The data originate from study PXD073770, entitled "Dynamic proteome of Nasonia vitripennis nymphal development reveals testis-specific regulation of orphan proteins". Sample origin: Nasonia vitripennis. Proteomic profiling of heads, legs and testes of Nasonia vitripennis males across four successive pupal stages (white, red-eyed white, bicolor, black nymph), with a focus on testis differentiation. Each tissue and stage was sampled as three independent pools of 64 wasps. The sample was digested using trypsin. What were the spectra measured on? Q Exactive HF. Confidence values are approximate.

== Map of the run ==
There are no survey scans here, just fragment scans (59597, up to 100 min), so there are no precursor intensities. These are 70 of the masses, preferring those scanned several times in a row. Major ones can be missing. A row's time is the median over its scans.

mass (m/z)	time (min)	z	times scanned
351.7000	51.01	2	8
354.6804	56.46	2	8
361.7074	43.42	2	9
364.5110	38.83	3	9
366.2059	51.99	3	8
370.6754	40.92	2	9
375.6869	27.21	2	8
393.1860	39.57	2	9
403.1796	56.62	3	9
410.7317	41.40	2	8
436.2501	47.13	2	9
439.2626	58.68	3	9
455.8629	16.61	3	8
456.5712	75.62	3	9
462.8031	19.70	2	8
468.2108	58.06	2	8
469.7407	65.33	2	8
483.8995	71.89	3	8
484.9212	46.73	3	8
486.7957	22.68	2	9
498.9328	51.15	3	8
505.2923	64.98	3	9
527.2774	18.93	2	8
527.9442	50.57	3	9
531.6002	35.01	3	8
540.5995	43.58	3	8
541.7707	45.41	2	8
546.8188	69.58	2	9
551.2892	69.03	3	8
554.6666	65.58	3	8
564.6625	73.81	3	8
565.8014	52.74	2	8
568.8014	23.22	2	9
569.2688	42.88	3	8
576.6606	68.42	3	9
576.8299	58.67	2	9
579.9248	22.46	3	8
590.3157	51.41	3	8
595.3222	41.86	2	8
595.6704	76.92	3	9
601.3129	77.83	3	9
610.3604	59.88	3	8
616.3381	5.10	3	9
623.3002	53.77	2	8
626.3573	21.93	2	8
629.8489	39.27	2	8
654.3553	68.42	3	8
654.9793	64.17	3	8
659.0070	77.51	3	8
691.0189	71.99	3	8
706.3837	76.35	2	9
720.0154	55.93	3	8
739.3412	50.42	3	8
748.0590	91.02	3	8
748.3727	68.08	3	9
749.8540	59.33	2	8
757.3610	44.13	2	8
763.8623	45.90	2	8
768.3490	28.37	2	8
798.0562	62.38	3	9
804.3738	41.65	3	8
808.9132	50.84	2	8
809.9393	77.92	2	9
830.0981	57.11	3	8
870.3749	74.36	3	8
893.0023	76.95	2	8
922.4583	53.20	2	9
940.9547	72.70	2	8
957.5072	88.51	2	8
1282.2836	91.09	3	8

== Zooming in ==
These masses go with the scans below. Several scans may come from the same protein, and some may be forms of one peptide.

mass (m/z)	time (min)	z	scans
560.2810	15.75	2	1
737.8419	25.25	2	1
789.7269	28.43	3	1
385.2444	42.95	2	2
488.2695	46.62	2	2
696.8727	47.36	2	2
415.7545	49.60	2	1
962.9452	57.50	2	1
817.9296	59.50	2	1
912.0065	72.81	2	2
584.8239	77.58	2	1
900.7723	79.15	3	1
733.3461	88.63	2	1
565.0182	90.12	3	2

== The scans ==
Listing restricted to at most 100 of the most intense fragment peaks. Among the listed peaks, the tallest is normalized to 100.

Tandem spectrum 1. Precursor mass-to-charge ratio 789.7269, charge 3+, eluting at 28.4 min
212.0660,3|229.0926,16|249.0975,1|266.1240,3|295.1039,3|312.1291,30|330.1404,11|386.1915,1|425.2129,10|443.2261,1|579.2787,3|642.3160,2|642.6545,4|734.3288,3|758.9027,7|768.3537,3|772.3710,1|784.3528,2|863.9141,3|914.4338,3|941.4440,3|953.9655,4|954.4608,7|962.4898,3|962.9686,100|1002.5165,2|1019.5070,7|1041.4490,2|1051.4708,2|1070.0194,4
Fragment ions: 863.91 y17++ | 914.43 y18++ +T | 962.97 y19++ +P | 1019.51 y20++ +I | 1070.02 y21++ +T | 229.09 b2+ +NN | 330.14 b3+ +T | 443.23 b4+ +I | 953.97 y19-H2O++ | 954.46 y19-NH3++ | 212.07 b2-NH3+ | 312.13 b3-H2O+ | 425.21 b4-H2O+
Best match: NNTIPTSNNVTSSTTAATSSSRR, 0.60
Source protein: E3 ubiquitin-protein ligase TRIP12 (A0A7M7QLQ5), if the peptide is right

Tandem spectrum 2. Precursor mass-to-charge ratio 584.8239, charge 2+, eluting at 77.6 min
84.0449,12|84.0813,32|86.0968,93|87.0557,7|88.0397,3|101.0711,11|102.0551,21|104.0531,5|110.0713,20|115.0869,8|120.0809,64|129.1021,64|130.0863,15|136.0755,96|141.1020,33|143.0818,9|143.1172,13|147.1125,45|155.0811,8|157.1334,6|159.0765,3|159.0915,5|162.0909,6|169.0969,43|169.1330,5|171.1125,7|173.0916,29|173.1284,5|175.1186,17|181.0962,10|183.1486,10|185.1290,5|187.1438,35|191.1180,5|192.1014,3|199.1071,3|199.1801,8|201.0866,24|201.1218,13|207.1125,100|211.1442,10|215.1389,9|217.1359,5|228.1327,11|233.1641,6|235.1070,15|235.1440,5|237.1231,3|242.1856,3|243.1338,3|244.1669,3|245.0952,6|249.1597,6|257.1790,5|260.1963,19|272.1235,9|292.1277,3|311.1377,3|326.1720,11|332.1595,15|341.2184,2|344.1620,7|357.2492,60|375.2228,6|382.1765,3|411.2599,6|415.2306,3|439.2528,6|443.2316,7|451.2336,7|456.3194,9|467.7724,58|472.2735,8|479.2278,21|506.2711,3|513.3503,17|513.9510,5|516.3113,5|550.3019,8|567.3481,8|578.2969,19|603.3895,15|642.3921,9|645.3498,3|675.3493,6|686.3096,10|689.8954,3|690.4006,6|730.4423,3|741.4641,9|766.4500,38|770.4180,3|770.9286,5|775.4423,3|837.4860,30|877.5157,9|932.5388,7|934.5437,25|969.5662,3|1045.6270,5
Fragment ions: 147.11 y1+ +K | 260.20 y2+ +I | 357.25 y3+ +P | 456.32 y4+ +V | 603.39 y5+ +F | 766.45 y6+ +Y | 837.49 y7+ +A | 934.54 y8+ +P | 467.77 y8++ | 235.11 b2+ +SF | 332.16 b3+ +P | 129.10 y1-H2O+ | 130.09 y1-NH3+ | 242.19 y2-H2O+ | 207.11 a2+ | 141.10 internal PA-CO | 169.10 internal PA | 183.15 internal PI-CO | 211.14 internal PI | 311.14 internal YF | 382.18 internal AYF | 479.23 internal FPAY | 578.30 internal PAYFV | 675.35 internal PAYFVP | 84.08 imm. K-NH3 | 86.10 imm. L/I | 120.08 imm. F | 136.08 imm. Y
Best match: SFPAYFVPIK, 0.99
Source protein: E3 ubiquitin-protein ligase TRIP12 (A0A7M7QLQ5)
Further peaks fit a co-eluting peptide: TIPM(ox)VVQDIVEPLKR/3 at m/z 585.34, with 175.12 y1+ | 215.14 b2+ | 513.35 y4+ | 642.39 y5+ | 741.46 y6+ | 969.57 y8+

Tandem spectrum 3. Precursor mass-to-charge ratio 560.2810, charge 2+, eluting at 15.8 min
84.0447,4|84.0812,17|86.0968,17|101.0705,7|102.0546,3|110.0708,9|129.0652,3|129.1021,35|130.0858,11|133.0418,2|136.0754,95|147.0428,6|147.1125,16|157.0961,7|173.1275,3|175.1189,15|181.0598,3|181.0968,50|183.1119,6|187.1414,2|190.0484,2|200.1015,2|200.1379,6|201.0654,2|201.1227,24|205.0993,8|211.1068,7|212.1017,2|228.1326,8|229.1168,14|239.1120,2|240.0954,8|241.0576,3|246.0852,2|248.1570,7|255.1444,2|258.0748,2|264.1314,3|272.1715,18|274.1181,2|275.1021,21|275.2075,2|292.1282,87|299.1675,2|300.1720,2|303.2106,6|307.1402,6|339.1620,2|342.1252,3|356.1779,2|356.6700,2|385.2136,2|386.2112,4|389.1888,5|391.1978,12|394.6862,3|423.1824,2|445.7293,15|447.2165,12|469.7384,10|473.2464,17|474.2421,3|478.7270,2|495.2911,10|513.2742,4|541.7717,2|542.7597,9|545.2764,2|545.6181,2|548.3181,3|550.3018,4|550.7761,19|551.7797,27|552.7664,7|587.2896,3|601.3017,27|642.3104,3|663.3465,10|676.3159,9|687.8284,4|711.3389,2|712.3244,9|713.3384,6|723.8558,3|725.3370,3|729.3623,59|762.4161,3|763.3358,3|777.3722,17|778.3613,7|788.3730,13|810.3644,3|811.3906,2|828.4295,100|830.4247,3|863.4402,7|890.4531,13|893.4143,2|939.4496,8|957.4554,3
Fragment ions: 175.12 y1+ +R | 272.17 y2+ +P | 386.21 y3+ +N | 473.25 y4+ +S | 601.30 y5+ +Q | 729.36 y6+ +Q | 828.43 y7+ +V | 292.13 b2+ +YQ | 391.20 b3+ +V | 255.14 y2-NH3+ | 356.18 y6-H2O++ | 356.67 y6-NH3++ | 469.74 y8-H2O++ | 274.12 b2-H2O+ | 275.10 b2-NH3+ | 264.13 a2+ | 200.14 internal QV-CO | 212.10 internal NP | 228.13 internal QV | 84.04 imm. Q-NH3 | 101.07 imm. Q | 136.08 imm. Y
Best match: YQVQQSNPR, 0.99
Source protein: E3 ubiquitin-protein ligase TRIP12 (A0A7M7QLQ5)

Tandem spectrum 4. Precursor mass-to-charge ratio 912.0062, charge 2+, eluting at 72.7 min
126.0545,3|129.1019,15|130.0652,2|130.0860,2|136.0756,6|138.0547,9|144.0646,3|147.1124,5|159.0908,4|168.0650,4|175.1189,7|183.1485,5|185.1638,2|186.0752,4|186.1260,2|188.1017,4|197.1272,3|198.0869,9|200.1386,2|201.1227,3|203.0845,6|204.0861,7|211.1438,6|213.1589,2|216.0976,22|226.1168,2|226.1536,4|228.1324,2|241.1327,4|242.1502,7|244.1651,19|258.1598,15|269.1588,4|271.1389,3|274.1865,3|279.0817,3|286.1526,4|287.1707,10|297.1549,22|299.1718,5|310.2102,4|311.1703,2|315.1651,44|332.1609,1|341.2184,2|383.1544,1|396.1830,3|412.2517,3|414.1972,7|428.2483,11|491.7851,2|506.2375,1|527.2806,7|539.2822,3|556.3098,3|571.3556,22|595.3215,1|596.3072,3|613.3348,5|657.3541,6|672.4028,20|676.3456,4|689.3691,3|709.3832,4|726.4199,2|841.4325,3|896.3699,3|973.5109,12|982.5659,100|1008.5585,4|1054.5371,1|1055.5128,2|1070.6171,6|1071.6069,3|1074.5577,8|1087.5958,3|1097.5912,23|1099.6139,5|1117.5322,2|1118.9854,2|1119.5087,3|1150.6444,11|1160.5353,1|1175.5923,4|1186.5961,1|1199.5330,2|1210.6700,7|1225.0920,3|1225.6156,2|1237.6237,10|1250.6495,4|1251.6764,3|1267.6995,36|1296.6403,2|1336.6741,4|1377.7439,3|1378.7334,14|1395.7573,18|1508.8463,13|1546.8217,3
Fragment ions: 175.12 y1+ +R | 274.19 y2+ +V | 571.36 y5+ +PSI | 672.40 y6+ +T | 982.57 y9+ +PNV | 491.79 y9++ | 1097.59 y10+ +D | 1210.67 y11+ +L | 1267.70 y12+ +G | 1395.76 y13+ +Q | 1508.85 y14+ +I | 216.10 b2+ +NT | 315.17 b3+ +V | 428.25 b4+ +I | 556.31 b5+ +Q | 613.33 b6+ +G | 726.42 b7+ +L | 841.43 b8+ +D | 1377.74 y13-H2O+ | 1378.73 y13-NH3+ | 689.37 y13-H2O++ | 198.09 b2-H2O+ | 297.15 b3-H2O+ | 539.28 b5-NH3+ | 595.32 b6-H2O+ | 596.31 b6-NH3+ | 709.38 b7-NH3+ | 188.10 a2+ | 287.17 a3+ | 185.16 internal VI-CO | 201.12 internal TV | 213.16 internal VI | 242.15 internal IQ | 299.17 internal IQG | 311.17 internal PNV | 341.22 internal VIQ | 412.25 internal IQGL | 414.20 internal QGLD
Best match: NTVIQGLDPNVTPSIVR, 0.99
Source protein: E3 ubiquitin-protein ligase TRIP12 (A0A7M7QLQ5)

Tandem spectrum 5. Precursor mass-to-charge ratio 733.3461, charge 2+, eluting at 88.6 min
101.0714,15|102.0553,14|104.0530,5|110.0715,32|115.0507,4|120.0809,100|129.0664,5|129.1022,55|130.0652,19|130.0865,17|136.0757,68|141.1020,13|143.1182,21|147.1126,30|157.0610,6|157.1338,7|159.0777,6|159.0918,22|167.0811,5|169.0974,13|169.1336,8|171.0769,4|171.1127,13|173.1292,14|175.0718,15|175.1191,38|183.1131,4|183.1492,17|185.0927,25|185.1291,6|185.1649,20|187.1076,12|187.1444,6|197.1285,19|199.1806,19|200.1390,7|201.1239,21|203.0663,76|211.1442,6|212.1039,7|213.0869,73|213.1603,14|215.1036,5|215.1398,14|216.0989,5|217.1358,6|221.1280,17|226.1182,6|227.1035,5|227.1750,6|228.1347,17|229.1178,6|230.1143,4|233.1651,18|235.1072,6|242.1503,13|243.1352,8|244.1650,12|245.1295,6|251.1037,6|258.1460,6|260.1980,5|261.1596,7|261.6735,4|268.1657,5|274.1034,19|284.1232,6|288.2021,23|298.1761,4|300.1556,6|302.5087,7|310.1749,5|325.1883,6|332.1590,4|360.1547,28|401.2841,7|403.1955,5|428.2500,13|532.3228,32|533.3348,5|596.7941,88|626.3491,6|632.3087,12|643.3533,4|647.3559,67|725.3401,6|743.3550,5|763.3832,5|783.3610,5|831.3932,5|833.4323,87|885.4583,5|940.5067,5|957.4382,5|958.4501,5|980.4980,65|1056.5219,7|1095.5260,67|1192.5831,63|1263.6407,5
Fragment ions: 175.12 y1+ +R | 288.20 y2+ +L | 401.28 y3+ +I | 532.32 y4+ +M | 647.36 y5+ +D | 833.43 y6+ +W | 980.50 y7+ +F | 1095.53 y8+ +D | 1192.58 y9+ +P | 596.79 y9++ | 632.31 y10++ +A | 203.07 b2+ +SD | 274.10 b3+ +A | 175.07 a2+ | 141.10 internal AP-CO | 169.10 internal AP | 185.09 internal PD-CO | 199.18 internal IL-CO | 213.09 internal PD | 217.14 internal MI-CO | 227.18 internal IL | 245.13 internal MI | 284.12 internal DAP | 360.15 internal PDF | 104.05 imm. M | 120.08 imm. F | 159.09 imm. W
Best match: SDAPDFWDMILR, 0.99
Source protein: E3 ubiquitin-protein ligase TRIP12 (A0A7M7QLQ5)

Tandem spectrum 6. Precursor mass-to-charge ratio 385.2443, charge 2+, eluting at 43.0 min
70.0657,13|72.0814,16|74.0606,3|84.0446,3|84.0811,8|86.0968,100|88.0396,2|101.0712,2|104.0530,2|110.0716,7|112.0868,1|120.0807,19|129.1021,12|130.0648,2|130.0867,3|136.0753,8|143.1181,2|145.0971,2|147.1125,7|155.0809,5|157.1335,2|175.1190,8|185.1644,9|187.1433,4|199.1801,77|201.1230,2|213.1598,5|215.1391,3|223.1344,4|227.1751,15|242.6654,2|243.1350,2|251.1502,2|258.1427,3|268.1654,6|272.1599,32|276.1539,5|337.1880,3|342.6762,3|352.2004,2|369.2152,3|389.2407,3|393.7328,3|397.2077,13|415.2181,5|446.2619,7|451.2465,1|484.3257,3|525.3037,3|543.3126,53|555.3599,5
Fragment ions: 147.11 y1+ +K | 276.15 y2+ +E | 389.24 y3+ +L | 446.26 y4+ +G | 543.31 y5+ +P | 272.16 y5++ | 227.18 b2+ +LI | 129.10 y1-H2O+ | 130.09 y1-NH3+ | 258.14 y2-H2O+ | 525.30 y5-H2O+ | 199.18 a2+ | 155.08 internal PG | 215.14 internal LE-CO | 243.14 internal LE | 268.17 internal IPG | 397.21 internal PGLE | 70.07 imm. P | 84.04 imm. E-H2O | 84.08 imm. K-NH3 | 86.10 imm. L/I
Best match: LIPGLEK, 0.99
Source protein: E3 ubiquitin-protein ligase TRIP12 (A0A7M7QLQ5)

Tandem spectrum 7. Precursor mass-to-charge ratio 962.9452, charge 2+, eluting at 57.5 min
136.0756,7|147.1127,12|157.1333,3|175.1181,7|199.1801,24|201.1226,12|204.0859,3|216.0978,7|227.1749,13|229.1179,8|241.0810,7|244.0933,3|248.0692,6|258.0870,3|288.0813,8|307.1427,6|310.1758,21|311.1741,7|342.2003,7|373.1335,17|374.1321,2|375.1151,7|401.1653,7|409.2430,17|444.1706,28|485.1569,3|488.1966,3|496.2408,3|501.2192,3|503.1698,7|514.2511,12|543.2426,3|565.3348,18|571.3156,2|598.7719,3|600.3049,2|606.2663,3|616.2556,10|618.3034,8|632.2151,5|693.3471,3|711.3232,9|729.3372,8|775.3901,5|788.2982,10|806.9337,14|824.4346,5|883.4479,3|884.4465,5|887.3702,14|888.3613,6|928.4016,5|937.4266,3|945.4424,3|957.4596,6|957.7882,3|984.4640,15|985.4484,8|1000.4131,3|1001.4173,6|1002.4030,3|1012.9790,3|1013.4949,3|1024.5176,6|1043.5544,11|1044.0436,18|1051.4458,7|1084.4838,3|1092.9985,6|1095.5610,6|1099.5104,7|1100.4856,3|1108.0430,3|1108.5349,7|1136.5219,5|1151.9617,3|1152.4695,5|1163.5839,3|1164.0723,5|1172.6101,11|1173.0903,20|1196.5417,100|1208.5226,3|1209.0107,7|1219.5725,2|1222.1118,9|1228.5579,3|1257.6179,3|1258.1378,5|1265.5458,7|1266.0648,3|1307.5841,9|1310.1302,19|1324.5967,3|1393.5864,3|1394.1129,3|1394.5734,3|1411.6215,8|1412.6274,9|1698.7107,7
Fragment ions: 147.11 y1+ +K | 310.18 y2+ +Y | 409.24 y3+ +V | 565.33 y5+ +GV | 824.43 y7+ +C(cam)V | 984.46 y8+ +C(cam) | 1196.54 y10+ +PD | 598.77 y10++ | 1324.60 y11+ +Q | 1411.62 y12+ +S | 1698.71 y15+ +DGD | 227.17 b2+ +LL | 342.20 b3+ +D | 514.25 b5+ +GD | 729.34 b7+ +SQ | 1307.58 y11-NH3+ | 496.24 b5-H2O+ | 711.32 b7-H2O+ | 199.18 a2+ | 288.08 internal DGD | 375.12 internal DGDS | 401.17 internal LDGD | 632.22 internal PDC(cam)C(cam)V | 136.08 imm. Y | 1412.63 y12+ M+1
Best match: LLDGDSQPDC(cam)C(cam)VGVVYK, 0.99
Source protein: E3 ubiquitin-protein ligase TRIP12 (A0A7M7QLQ5)

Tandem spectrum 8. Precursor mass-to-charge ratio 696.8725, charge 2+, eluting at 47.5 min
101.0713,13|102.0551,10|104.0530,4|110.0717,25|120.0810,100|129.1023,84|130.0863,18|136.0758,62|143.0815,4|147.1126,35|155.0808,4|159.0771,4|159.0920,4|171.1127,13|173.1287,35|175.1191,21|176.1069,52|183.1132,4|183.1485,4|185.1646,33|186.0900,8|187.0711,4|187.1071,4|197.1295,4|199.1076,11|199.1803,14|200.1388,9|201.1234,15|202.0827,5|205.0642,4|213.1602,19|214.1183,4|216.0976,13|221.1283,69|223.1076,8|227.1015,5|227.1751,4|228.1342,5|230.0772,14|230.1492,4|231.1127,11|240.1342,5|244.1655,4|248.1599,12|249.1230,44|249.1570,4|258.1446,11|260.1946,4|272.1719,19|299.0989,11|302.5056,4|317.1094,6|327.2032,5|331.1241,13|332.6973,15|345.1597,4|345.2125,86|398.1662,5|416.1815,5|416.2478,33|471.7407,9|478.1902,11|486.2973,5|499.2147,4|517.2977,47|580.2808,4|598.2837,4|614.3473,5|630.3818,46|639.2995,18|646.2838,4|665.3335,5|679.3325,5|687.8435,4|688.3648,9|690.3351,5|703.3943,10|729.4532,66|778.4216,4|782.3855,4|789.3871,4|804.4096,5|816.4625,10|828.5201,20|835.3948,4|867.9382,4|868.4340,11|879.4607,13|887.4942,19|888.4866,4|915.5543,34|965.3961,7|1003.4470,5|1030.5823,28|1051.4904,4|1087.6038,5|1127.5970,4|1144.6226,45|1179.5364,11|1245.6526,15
Fragment ions: 147.11 y1+ +K | 248.16 y2+ +T | 345.21 y3+ +P | 416.25 y4+ +A | 517.30 y5+ +T | 630.38 y6+ +I | 729.45 y7+ +V | 828.52 y8+ +V | 915.55 y9+ +S | 1030.58 y10+ +D | 1144.62 y11+ +N | 1245.65 y12+ +T | 249.12 b2+ +FT | 478.19 b4+ +ND | 129.10 y1-H2O+ | 130.09 y1-NH3+ | 230.15 y2-H2O+ | 327.20 y3-H2O+ | 1127.60 y11-NH3+ | 231.11 b2-H2O+ | 345.16 b3-H2O+ | 646.28 b6-H2O+ | 221.13 a2+ | 688.36 prec-NH3++ | 171.11 internal PT-CO | 185.16 internal VI-CO | 187.11 internal SV | 199.11 internal PT | 202.08 internal ND-CO | 213.16 internal VI | 216.10 internal TN | 230.08 internal ND | 299.10 internal NDS-H2O | 317.11 internal NDS | 331.12 internal TND | 120.08 imm. F
Best match: FTNDSVVITAPTK, 0.99
Source protein: E3 ubiquitin-protein ligase TRIP12 (A0A7M7QLQ5)

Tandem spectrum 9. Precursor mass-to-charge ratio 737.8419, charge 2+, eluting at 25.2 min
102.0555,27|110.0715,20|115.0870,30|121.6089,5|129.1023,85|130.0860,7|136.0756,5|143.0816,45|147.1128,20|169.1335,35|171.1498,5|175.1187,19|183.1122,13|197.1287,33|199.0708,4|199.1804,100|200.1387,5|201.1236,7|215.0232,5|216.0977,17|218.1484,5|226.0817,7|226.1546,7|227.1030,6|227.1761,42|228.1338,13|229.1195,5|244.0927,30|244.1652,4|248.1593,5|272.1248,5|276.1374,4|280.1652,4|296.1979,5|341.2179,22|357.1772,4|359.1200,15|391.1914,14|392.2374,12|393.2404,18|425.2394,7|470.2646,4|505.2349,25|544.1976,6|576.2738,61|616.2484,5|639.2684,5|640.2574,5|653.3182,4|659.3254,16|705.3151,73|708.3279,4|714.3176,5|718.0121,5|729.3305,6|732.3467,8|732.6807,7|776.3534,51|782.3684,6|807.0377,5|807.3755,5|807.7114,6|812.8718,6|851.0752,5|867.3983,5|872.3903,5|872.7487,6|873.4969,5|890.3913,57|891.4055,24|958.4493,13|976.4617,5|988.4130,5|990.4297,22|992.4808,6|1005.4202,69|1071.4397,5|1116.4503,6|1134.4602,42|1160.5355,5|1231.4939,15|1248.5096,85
Fragment ions: 175.12 y1+ +R | 391.19 y3+ +SE | 505.23 y4+ +N | 576.27 y5+ +A | 705.32 y6+ +E | 776.35 y7+ +A | 890.39 y8+ +N | 1005.42 y9+ +D | 1134.46 y10+ +E | 1248.51 y11+ +N | 227.18 b2+ +LL | 341.22 b3+ +N | 470.26 b4+ +E | 872.39 y8-H2O+ | 1116.45 y10-H2O+ | 1231.49 y11-NH3+ | 616.25 y11-NH3++ | 199.18 a2+ | 729.33 prec-NH3++ | 200.14 internal LN-CO | 216.10 internal NE-CO | 226.08 internal NE-H2O | 228.13 internal LN | 244.09 internal NE | 272.12 internal AEA | 357.18 internal LNE | 359.12 internal NED | 102.06 imm. E
Best match: LLNEDNAEANSER, 0.99
Source protein: E3 ubiquitin-protein ligase TRIP12 (A0A7M7QLQ5)

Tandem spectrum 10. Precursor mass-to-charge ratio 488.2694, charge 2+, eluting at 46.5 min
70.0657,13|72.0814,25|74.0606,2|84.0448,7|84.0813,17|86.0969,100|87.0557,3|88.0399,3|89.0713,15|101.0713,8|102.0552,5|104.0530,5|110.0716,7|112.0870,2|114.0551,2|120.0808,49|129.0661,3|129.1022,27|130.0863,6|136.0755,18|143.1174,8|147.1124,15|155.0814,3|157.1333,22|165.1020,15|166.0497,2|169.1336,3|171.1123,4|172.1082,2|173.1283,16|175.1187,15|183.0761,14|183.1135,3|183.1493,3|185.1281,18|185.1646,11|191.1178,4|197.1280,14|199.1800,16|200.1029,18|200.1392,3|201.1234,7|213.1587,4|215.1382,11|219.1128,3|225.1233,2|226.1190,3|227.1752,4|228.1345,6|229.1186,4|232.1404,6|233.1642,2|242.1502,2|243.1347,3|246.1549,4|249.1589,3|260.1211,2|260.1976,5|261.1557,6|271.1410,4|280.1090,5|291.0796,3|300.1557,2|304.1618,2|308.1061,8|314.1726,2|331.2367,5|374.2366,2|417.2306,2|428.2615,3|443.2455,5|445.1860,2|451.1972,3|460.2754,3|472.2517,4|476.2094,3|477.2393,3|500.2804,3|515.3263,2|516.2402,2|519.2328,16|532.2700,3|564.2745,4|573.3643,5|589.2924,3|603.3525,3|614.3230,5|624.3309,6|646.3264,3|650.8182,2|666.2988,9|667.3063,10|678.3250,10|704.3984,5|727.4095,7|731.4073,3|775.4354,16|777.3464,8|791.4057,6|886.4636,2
Fragment ions: 175.12 y1+ +R | 304.16 y2+ +E | 451.20 y3+ +M(ox) | 564.27 y4+ +I | 678.33 y5+ +N | 791.41 y6+ +L | 185.13 b2+ +AL | 500.28 y4-CH4SO+ | 614.32 y5-CH4SO+ | 727.41 y6-CH4SO+ | 157.13 a2+ | 84.04 imm. E-H2O | 86.10 imm. L/I | 87.06 imm. N | 102.06 imm. E | 104.05 imm. M | 112.09 imm. R-NH3
Best match: ALLNIM(ox)ER, 0.90
Source protein: E3 ubiquitin-protein ligase TRIP12 (A0A7M7QLQ5)
Further peaks fit a co-eluting peptide: AQAMLEALK/2 at m/z 487.77, with 147.11 y1+ | 200.10 b2+ | 260.20 y2+ | 271.14 b3+ | 460.28 y4+ | 704.40 y6+ | 775.44 y7+

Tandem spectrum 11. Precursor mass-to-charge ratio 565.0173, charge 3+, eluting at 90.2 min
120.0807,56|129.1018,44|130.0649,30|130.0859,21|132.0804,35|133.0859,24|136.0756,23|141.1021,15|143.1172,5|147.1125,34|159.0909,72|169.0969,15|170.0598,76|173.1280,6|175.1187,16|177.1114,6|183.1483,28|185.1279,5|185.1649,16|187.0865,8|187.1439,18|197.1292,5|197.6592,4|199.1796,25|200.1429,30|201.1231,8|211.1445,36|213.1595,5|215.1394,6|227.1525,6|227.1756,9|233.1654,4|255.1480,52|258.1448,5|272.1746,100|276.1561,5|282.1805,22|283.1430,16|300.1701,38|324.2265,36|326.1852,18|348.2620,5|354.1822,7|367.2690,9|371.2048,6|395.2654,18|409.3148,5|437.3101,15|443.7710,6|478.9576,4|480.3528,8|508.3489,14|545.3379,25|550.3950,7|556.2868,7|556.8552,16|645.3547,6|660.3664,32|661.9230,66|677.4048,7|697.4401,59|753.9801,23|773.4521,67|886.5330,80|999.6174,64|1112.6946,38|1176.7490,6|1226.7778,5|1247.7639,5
Fragment ions: 147.11 y1+ +K | 276.16 y2+ +E | 545.34 y4+ +RL | 660.37 y5+ +D | 773.45 y6+ +I | 886.53 y7+ +L | 443.77 y7++ | 999.62 y8+ +L | 1112.69 y9+ +L | 556.86 y9++ | 661.92 y11++ +PL | 697.44 y12++ +A | 753.98 y13++ +L | 300.17 b2+ +WL | 371.20 b3+ +A | 129.10 y1-H2O+ | 130.09 y1-NH3+ | 258.14 y2-H2O+ | 272.17 a2+ | 141.10 internal AP-CO | 169.10 internal AP | 183.15 internal PL-CO | 185.13 internal LA | 199.18 internal LL-CO | 211.14 internal PL | 227.18 internal LL | 282.18 internal LAP | 324.23 internal PLL | 395.27 internal LAPL | 437.31 internal PLLL | 550.40 internal PLLLL | 159.09 imm. W
Best match: WLAPLLLLIDRLEK, 0.99
Source protein: E3 ubiquitin-protein ligase TRIP12 (A0A7M7QLQ5)

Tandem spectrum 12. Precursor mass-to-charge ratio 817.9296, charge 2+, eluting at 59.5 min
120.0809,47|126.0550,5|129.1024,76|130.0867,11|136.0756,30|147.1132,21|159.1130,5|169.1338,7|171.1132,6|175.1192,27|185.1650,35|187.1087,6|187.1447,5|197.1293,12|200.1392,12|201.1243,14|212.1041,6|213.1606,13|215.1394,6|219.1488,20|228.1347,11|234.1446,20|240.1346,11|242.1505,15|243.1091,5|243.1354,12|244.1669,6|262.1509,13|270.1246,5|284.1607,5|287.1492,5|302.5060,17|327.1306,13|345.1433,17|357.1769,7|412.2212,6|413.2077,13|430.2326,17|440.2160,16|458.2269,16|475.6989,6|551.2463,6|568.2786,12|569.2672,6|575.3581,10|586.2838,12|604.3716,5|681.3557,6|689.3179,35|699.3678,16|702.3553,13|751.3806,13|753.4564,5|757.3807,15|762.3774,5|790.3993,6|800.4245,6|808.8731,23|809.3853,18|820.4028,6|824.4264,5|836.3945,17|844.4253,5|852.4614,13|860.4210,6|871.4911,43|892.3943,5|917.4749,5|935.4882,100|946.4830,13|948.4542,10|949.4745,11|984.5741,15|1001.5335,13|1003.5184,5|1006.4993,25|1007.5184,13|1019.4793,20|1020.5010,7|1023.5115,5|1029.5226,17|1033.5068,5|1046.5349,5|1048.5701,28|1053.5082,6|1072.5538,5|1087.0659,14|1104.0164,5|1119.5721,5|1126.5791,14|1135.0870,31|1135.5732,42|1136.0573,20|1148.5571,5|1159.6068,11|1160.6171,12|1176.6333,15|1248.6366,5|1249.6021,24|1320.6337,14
Fragment ions: 147.11 y1+ +K | 234.14 y2+ +S | 604.37 y6+ | 935.49 y9+ +PSM(ox) | 1048.57 y10+ +L | 1176.63 y11+ +Q | 345.14 b4+ | 458.23 b5+ +L | 586.28 b6+ +Q | 699.37 b7+ +L | 129.10 y1-H2O+ | 130.09 y1-NH3+ | 871.49 y9-CH4SO+ | 917.47 y9-H2O+ | 984.57 y10-CH4SO+ | 1159.61 y11-NH3+ | 212.10 b3-H2O+ | 327.13 b4-H2O+ | 440.22 b5-H2O+ | 568.28 b6-H2O+ | 681.36 b7-H2O+ | 1023.51 b11-CH4SO+ | 430.23 a5+ | 357.18 internal DLQ | 1160.62 y11-NH3+ M+1
Best match: AGTDLQLPSM(ox)GTLVSK picked at isotope +1, 0.90
Source protein: E3 ubiquitin-protein ligase TRIP12 (A0A7M7QLQ5)

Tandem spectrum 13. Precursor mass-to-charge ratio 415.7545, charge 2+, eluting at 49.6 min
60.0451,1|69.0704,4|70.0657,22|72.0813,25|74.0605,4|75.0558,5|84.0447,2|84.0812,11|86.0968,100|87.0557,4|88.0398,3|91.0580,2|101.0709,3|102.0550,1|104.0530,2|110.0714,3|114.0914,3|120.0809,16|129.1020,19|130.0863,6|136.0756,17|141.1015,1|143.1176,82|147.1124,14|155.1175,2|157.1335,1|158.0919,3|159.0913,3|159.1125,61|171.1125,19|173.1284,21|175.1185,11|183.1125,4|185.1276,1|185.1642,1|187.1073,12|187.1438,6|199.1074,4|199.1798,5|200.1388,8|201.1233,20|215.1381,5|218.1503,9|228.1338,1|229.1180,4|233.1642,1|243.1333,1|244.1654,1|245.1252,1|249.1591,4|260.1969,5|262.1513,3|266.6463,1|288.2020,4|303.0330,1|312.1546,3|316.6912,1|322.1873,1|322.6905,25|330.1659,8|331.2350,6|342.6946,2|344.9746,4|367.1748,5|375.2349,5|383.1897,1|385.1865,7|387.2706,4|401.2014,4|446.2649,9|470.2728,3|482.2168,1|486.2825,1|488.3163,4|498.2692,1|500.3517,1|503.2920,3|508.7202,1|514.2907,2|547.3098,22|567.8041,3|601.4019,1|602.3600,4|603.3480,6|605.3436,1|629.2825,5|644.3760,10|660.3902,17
Fragment ions: 147.11 y1+ +K | 218.15 y2+ +A | 331.24 y3+ +L | 446.26 y4+ +D | 547.31 y5+ +T | 660.39 y6+ +I | 171.11 b2+ +GI | 129.10 y1-H2O+ | 130.09 y1-NH3+ | 200.14 y2-H2O+ | 201.12 y2-NH3+ | 322.19 y6-NH3++ | 143.12 a2+ | 157.13 internal LA-CO | 185.13 internal LA | 187.14 internal IT-CO | 215.14 internal IT | 229.12 internal DL | 312.15 internal ITD-H2O | 330.17 internal ITD | 401.20 internal TDLA | 74.06 imm. T | 84.08 imm. K-NH3 | 86.10 imm. L/I | 88.04 imm. D
Best match: GIITDLAK, 0.99
Source protein: E3 ubiquitin-protein ligase TRIP12 (A0A7M7QLQ5)

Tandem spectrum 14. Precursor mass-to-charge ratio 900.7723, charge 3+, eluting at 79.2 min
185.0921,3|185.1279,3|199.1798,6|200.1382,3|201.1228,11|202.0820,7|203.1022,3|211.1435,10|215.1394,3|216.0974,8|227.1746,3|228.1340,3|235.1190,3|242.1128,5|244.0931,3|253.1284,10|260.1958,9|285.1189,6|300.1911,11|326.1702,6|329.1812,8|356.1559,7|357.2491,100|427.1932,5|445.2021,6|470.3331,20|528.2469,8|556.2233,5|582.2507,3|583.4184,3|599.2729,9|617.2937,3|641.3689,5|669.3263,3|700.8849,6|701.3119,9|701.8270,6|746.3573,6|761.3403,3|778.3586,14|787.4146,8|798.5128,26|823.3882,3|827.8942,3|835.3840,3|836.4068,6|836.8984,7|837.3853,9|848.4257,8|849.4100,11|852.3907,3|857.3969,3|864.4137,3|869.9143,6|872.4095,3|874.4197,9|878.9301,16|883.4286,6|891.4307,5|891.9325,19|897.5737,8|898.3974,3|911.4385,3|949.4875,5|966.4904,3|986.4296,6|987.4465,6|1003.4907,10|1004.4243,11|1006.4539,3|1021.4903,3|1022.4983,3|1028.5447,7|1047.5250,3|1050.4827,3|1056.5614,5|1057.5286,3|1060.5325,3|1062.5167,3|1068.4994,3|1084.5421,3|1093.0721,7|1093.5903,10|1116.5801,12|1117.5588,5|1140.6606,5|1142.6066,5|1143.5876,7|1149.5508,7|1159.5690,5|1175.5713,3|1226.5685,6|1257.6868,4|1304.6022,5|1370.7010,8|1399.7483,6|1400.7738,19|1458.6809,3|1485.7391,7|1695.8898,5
Fragment ions: 260.20 y2+ +LK | 357.25 y3+ +P | 470.33 y4+ +I | 583.42 y5+ +I | 798.51 y7+ +SQ | 897.57 y8+ +V | 1140.66 y10+ +DQ | 1370.70 y12+ +DD | 1485.74 y13+ +D | 1695.89 y15+ +PL | 202.08 b2+ +NS | 445.20 b5+ +TAA | 617.29 b7+ +TA | 1004.42 b11+ | 285.12 b3-H2O+ | 356.16 b4-H2O+ | 427.19 b5-H2O+ | 528.25 b6-H2O+ | 599.27 b7-H2O+ | 986.43 b11-H2O+ | 326.17 internal DPL | 329.18 internal SQI | 556.22 internal PLDDD
Best match: NSTAATAGTNDPLDDDDQVSQIIPLK picked at isotope +1, 0.99
Source protein: E3 ubiquitin-protein ligase TRIP12 (A0A7M7QLQ5)

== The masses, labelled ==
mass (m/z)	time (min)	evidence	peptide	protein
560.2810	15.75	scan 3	YQVQQSNPR	E3 ubiquitin-protein ligase TRIP12 (A0A7M7QLQ5)
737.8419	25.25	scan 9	LLNEDNAEANSER	E3 ubiquitin-protein ligase TRIP12 (A0A7M7QLQ5)
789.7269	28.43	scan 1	NNTIPTSNNVTSSTTAATSSSRR (uncertain)	E3 ubiquitin-protein ligase TRIP12 (A0A7M7QLQ5), if the peptide is right
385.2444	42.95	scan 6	LIPGLEK	E3 ubiquitin-protein ligase TRIP12 (A0A7M7QLQ5)
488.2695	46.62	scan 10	ALLNIM(ox)ER	E3 ubiquitin-protein ligase TRIP12 (A0A7M7QLQ5)
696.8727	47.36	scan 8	FTNDSVVITAPTK	E3 ubiquitin-protein ligase TRIP12 (A0A7M7QLQ5)
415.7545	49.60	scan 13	GIITDLAK	E3 ubiquitin-protein ligase TRIP12 (A0A7M7QLQ5)
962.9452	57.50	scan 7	LLDGDSQPDC(cam)C(cam)VGVVYK	E3 ubiquitin-protein ligase TRIP12 (A0A7M7QLQ5)
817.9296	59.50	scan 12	AGTDLQLPSM(ox)GTLVSK picked at isotope +1	E3 ubiquitin-protein ligase TRIP12 (A0A7M7QLQ5)
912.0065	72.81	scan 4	NTVIQGLDPNVTPSIVR	E3 ubiquitin-protein ligase TRIP12 (A0A7M7QLQ5)
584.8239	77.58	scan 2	SFPAYFVPIK	E3 ubiquitin-protein ligase TRIP12 (A0A7M7QLQ5)
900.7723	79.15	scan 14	NSTAATAGTNDPLDDDDQVSQIIPLK picked at isotope +1	E3 ubiquitin-protein ligase TRIP12 (A0A7M7QLQ5)
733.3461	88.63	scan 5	SDAPDFWDMILR	E3 ubiquitin-protein ligase TRIP12 (A0A7M7QLQ5)
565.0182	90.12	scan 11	WLAPLLLLIDRLEK	E3 ubiquitin-protein ligase TRIP12 (A0A7M7QLQ5)

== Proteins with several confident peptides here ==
- Scans 2, 3, 4, 5, 6, 7, 8, 9, 10, 11, 12, 13 and 14: 13 peptides of E3 ubiquitin-protein ligase TRIP12 (A0A7M7QLQ5). These scans cover residues 1686-1699, 1834-1850, 2072-2097, 2275-2282, 2634-2642, 2726-2749, 2949-2961, 3295-3302, 3401-3410, 3449-3460, 3662-3674 and 3677-3692 of its 4366 residues. Scan 1 may belong here too.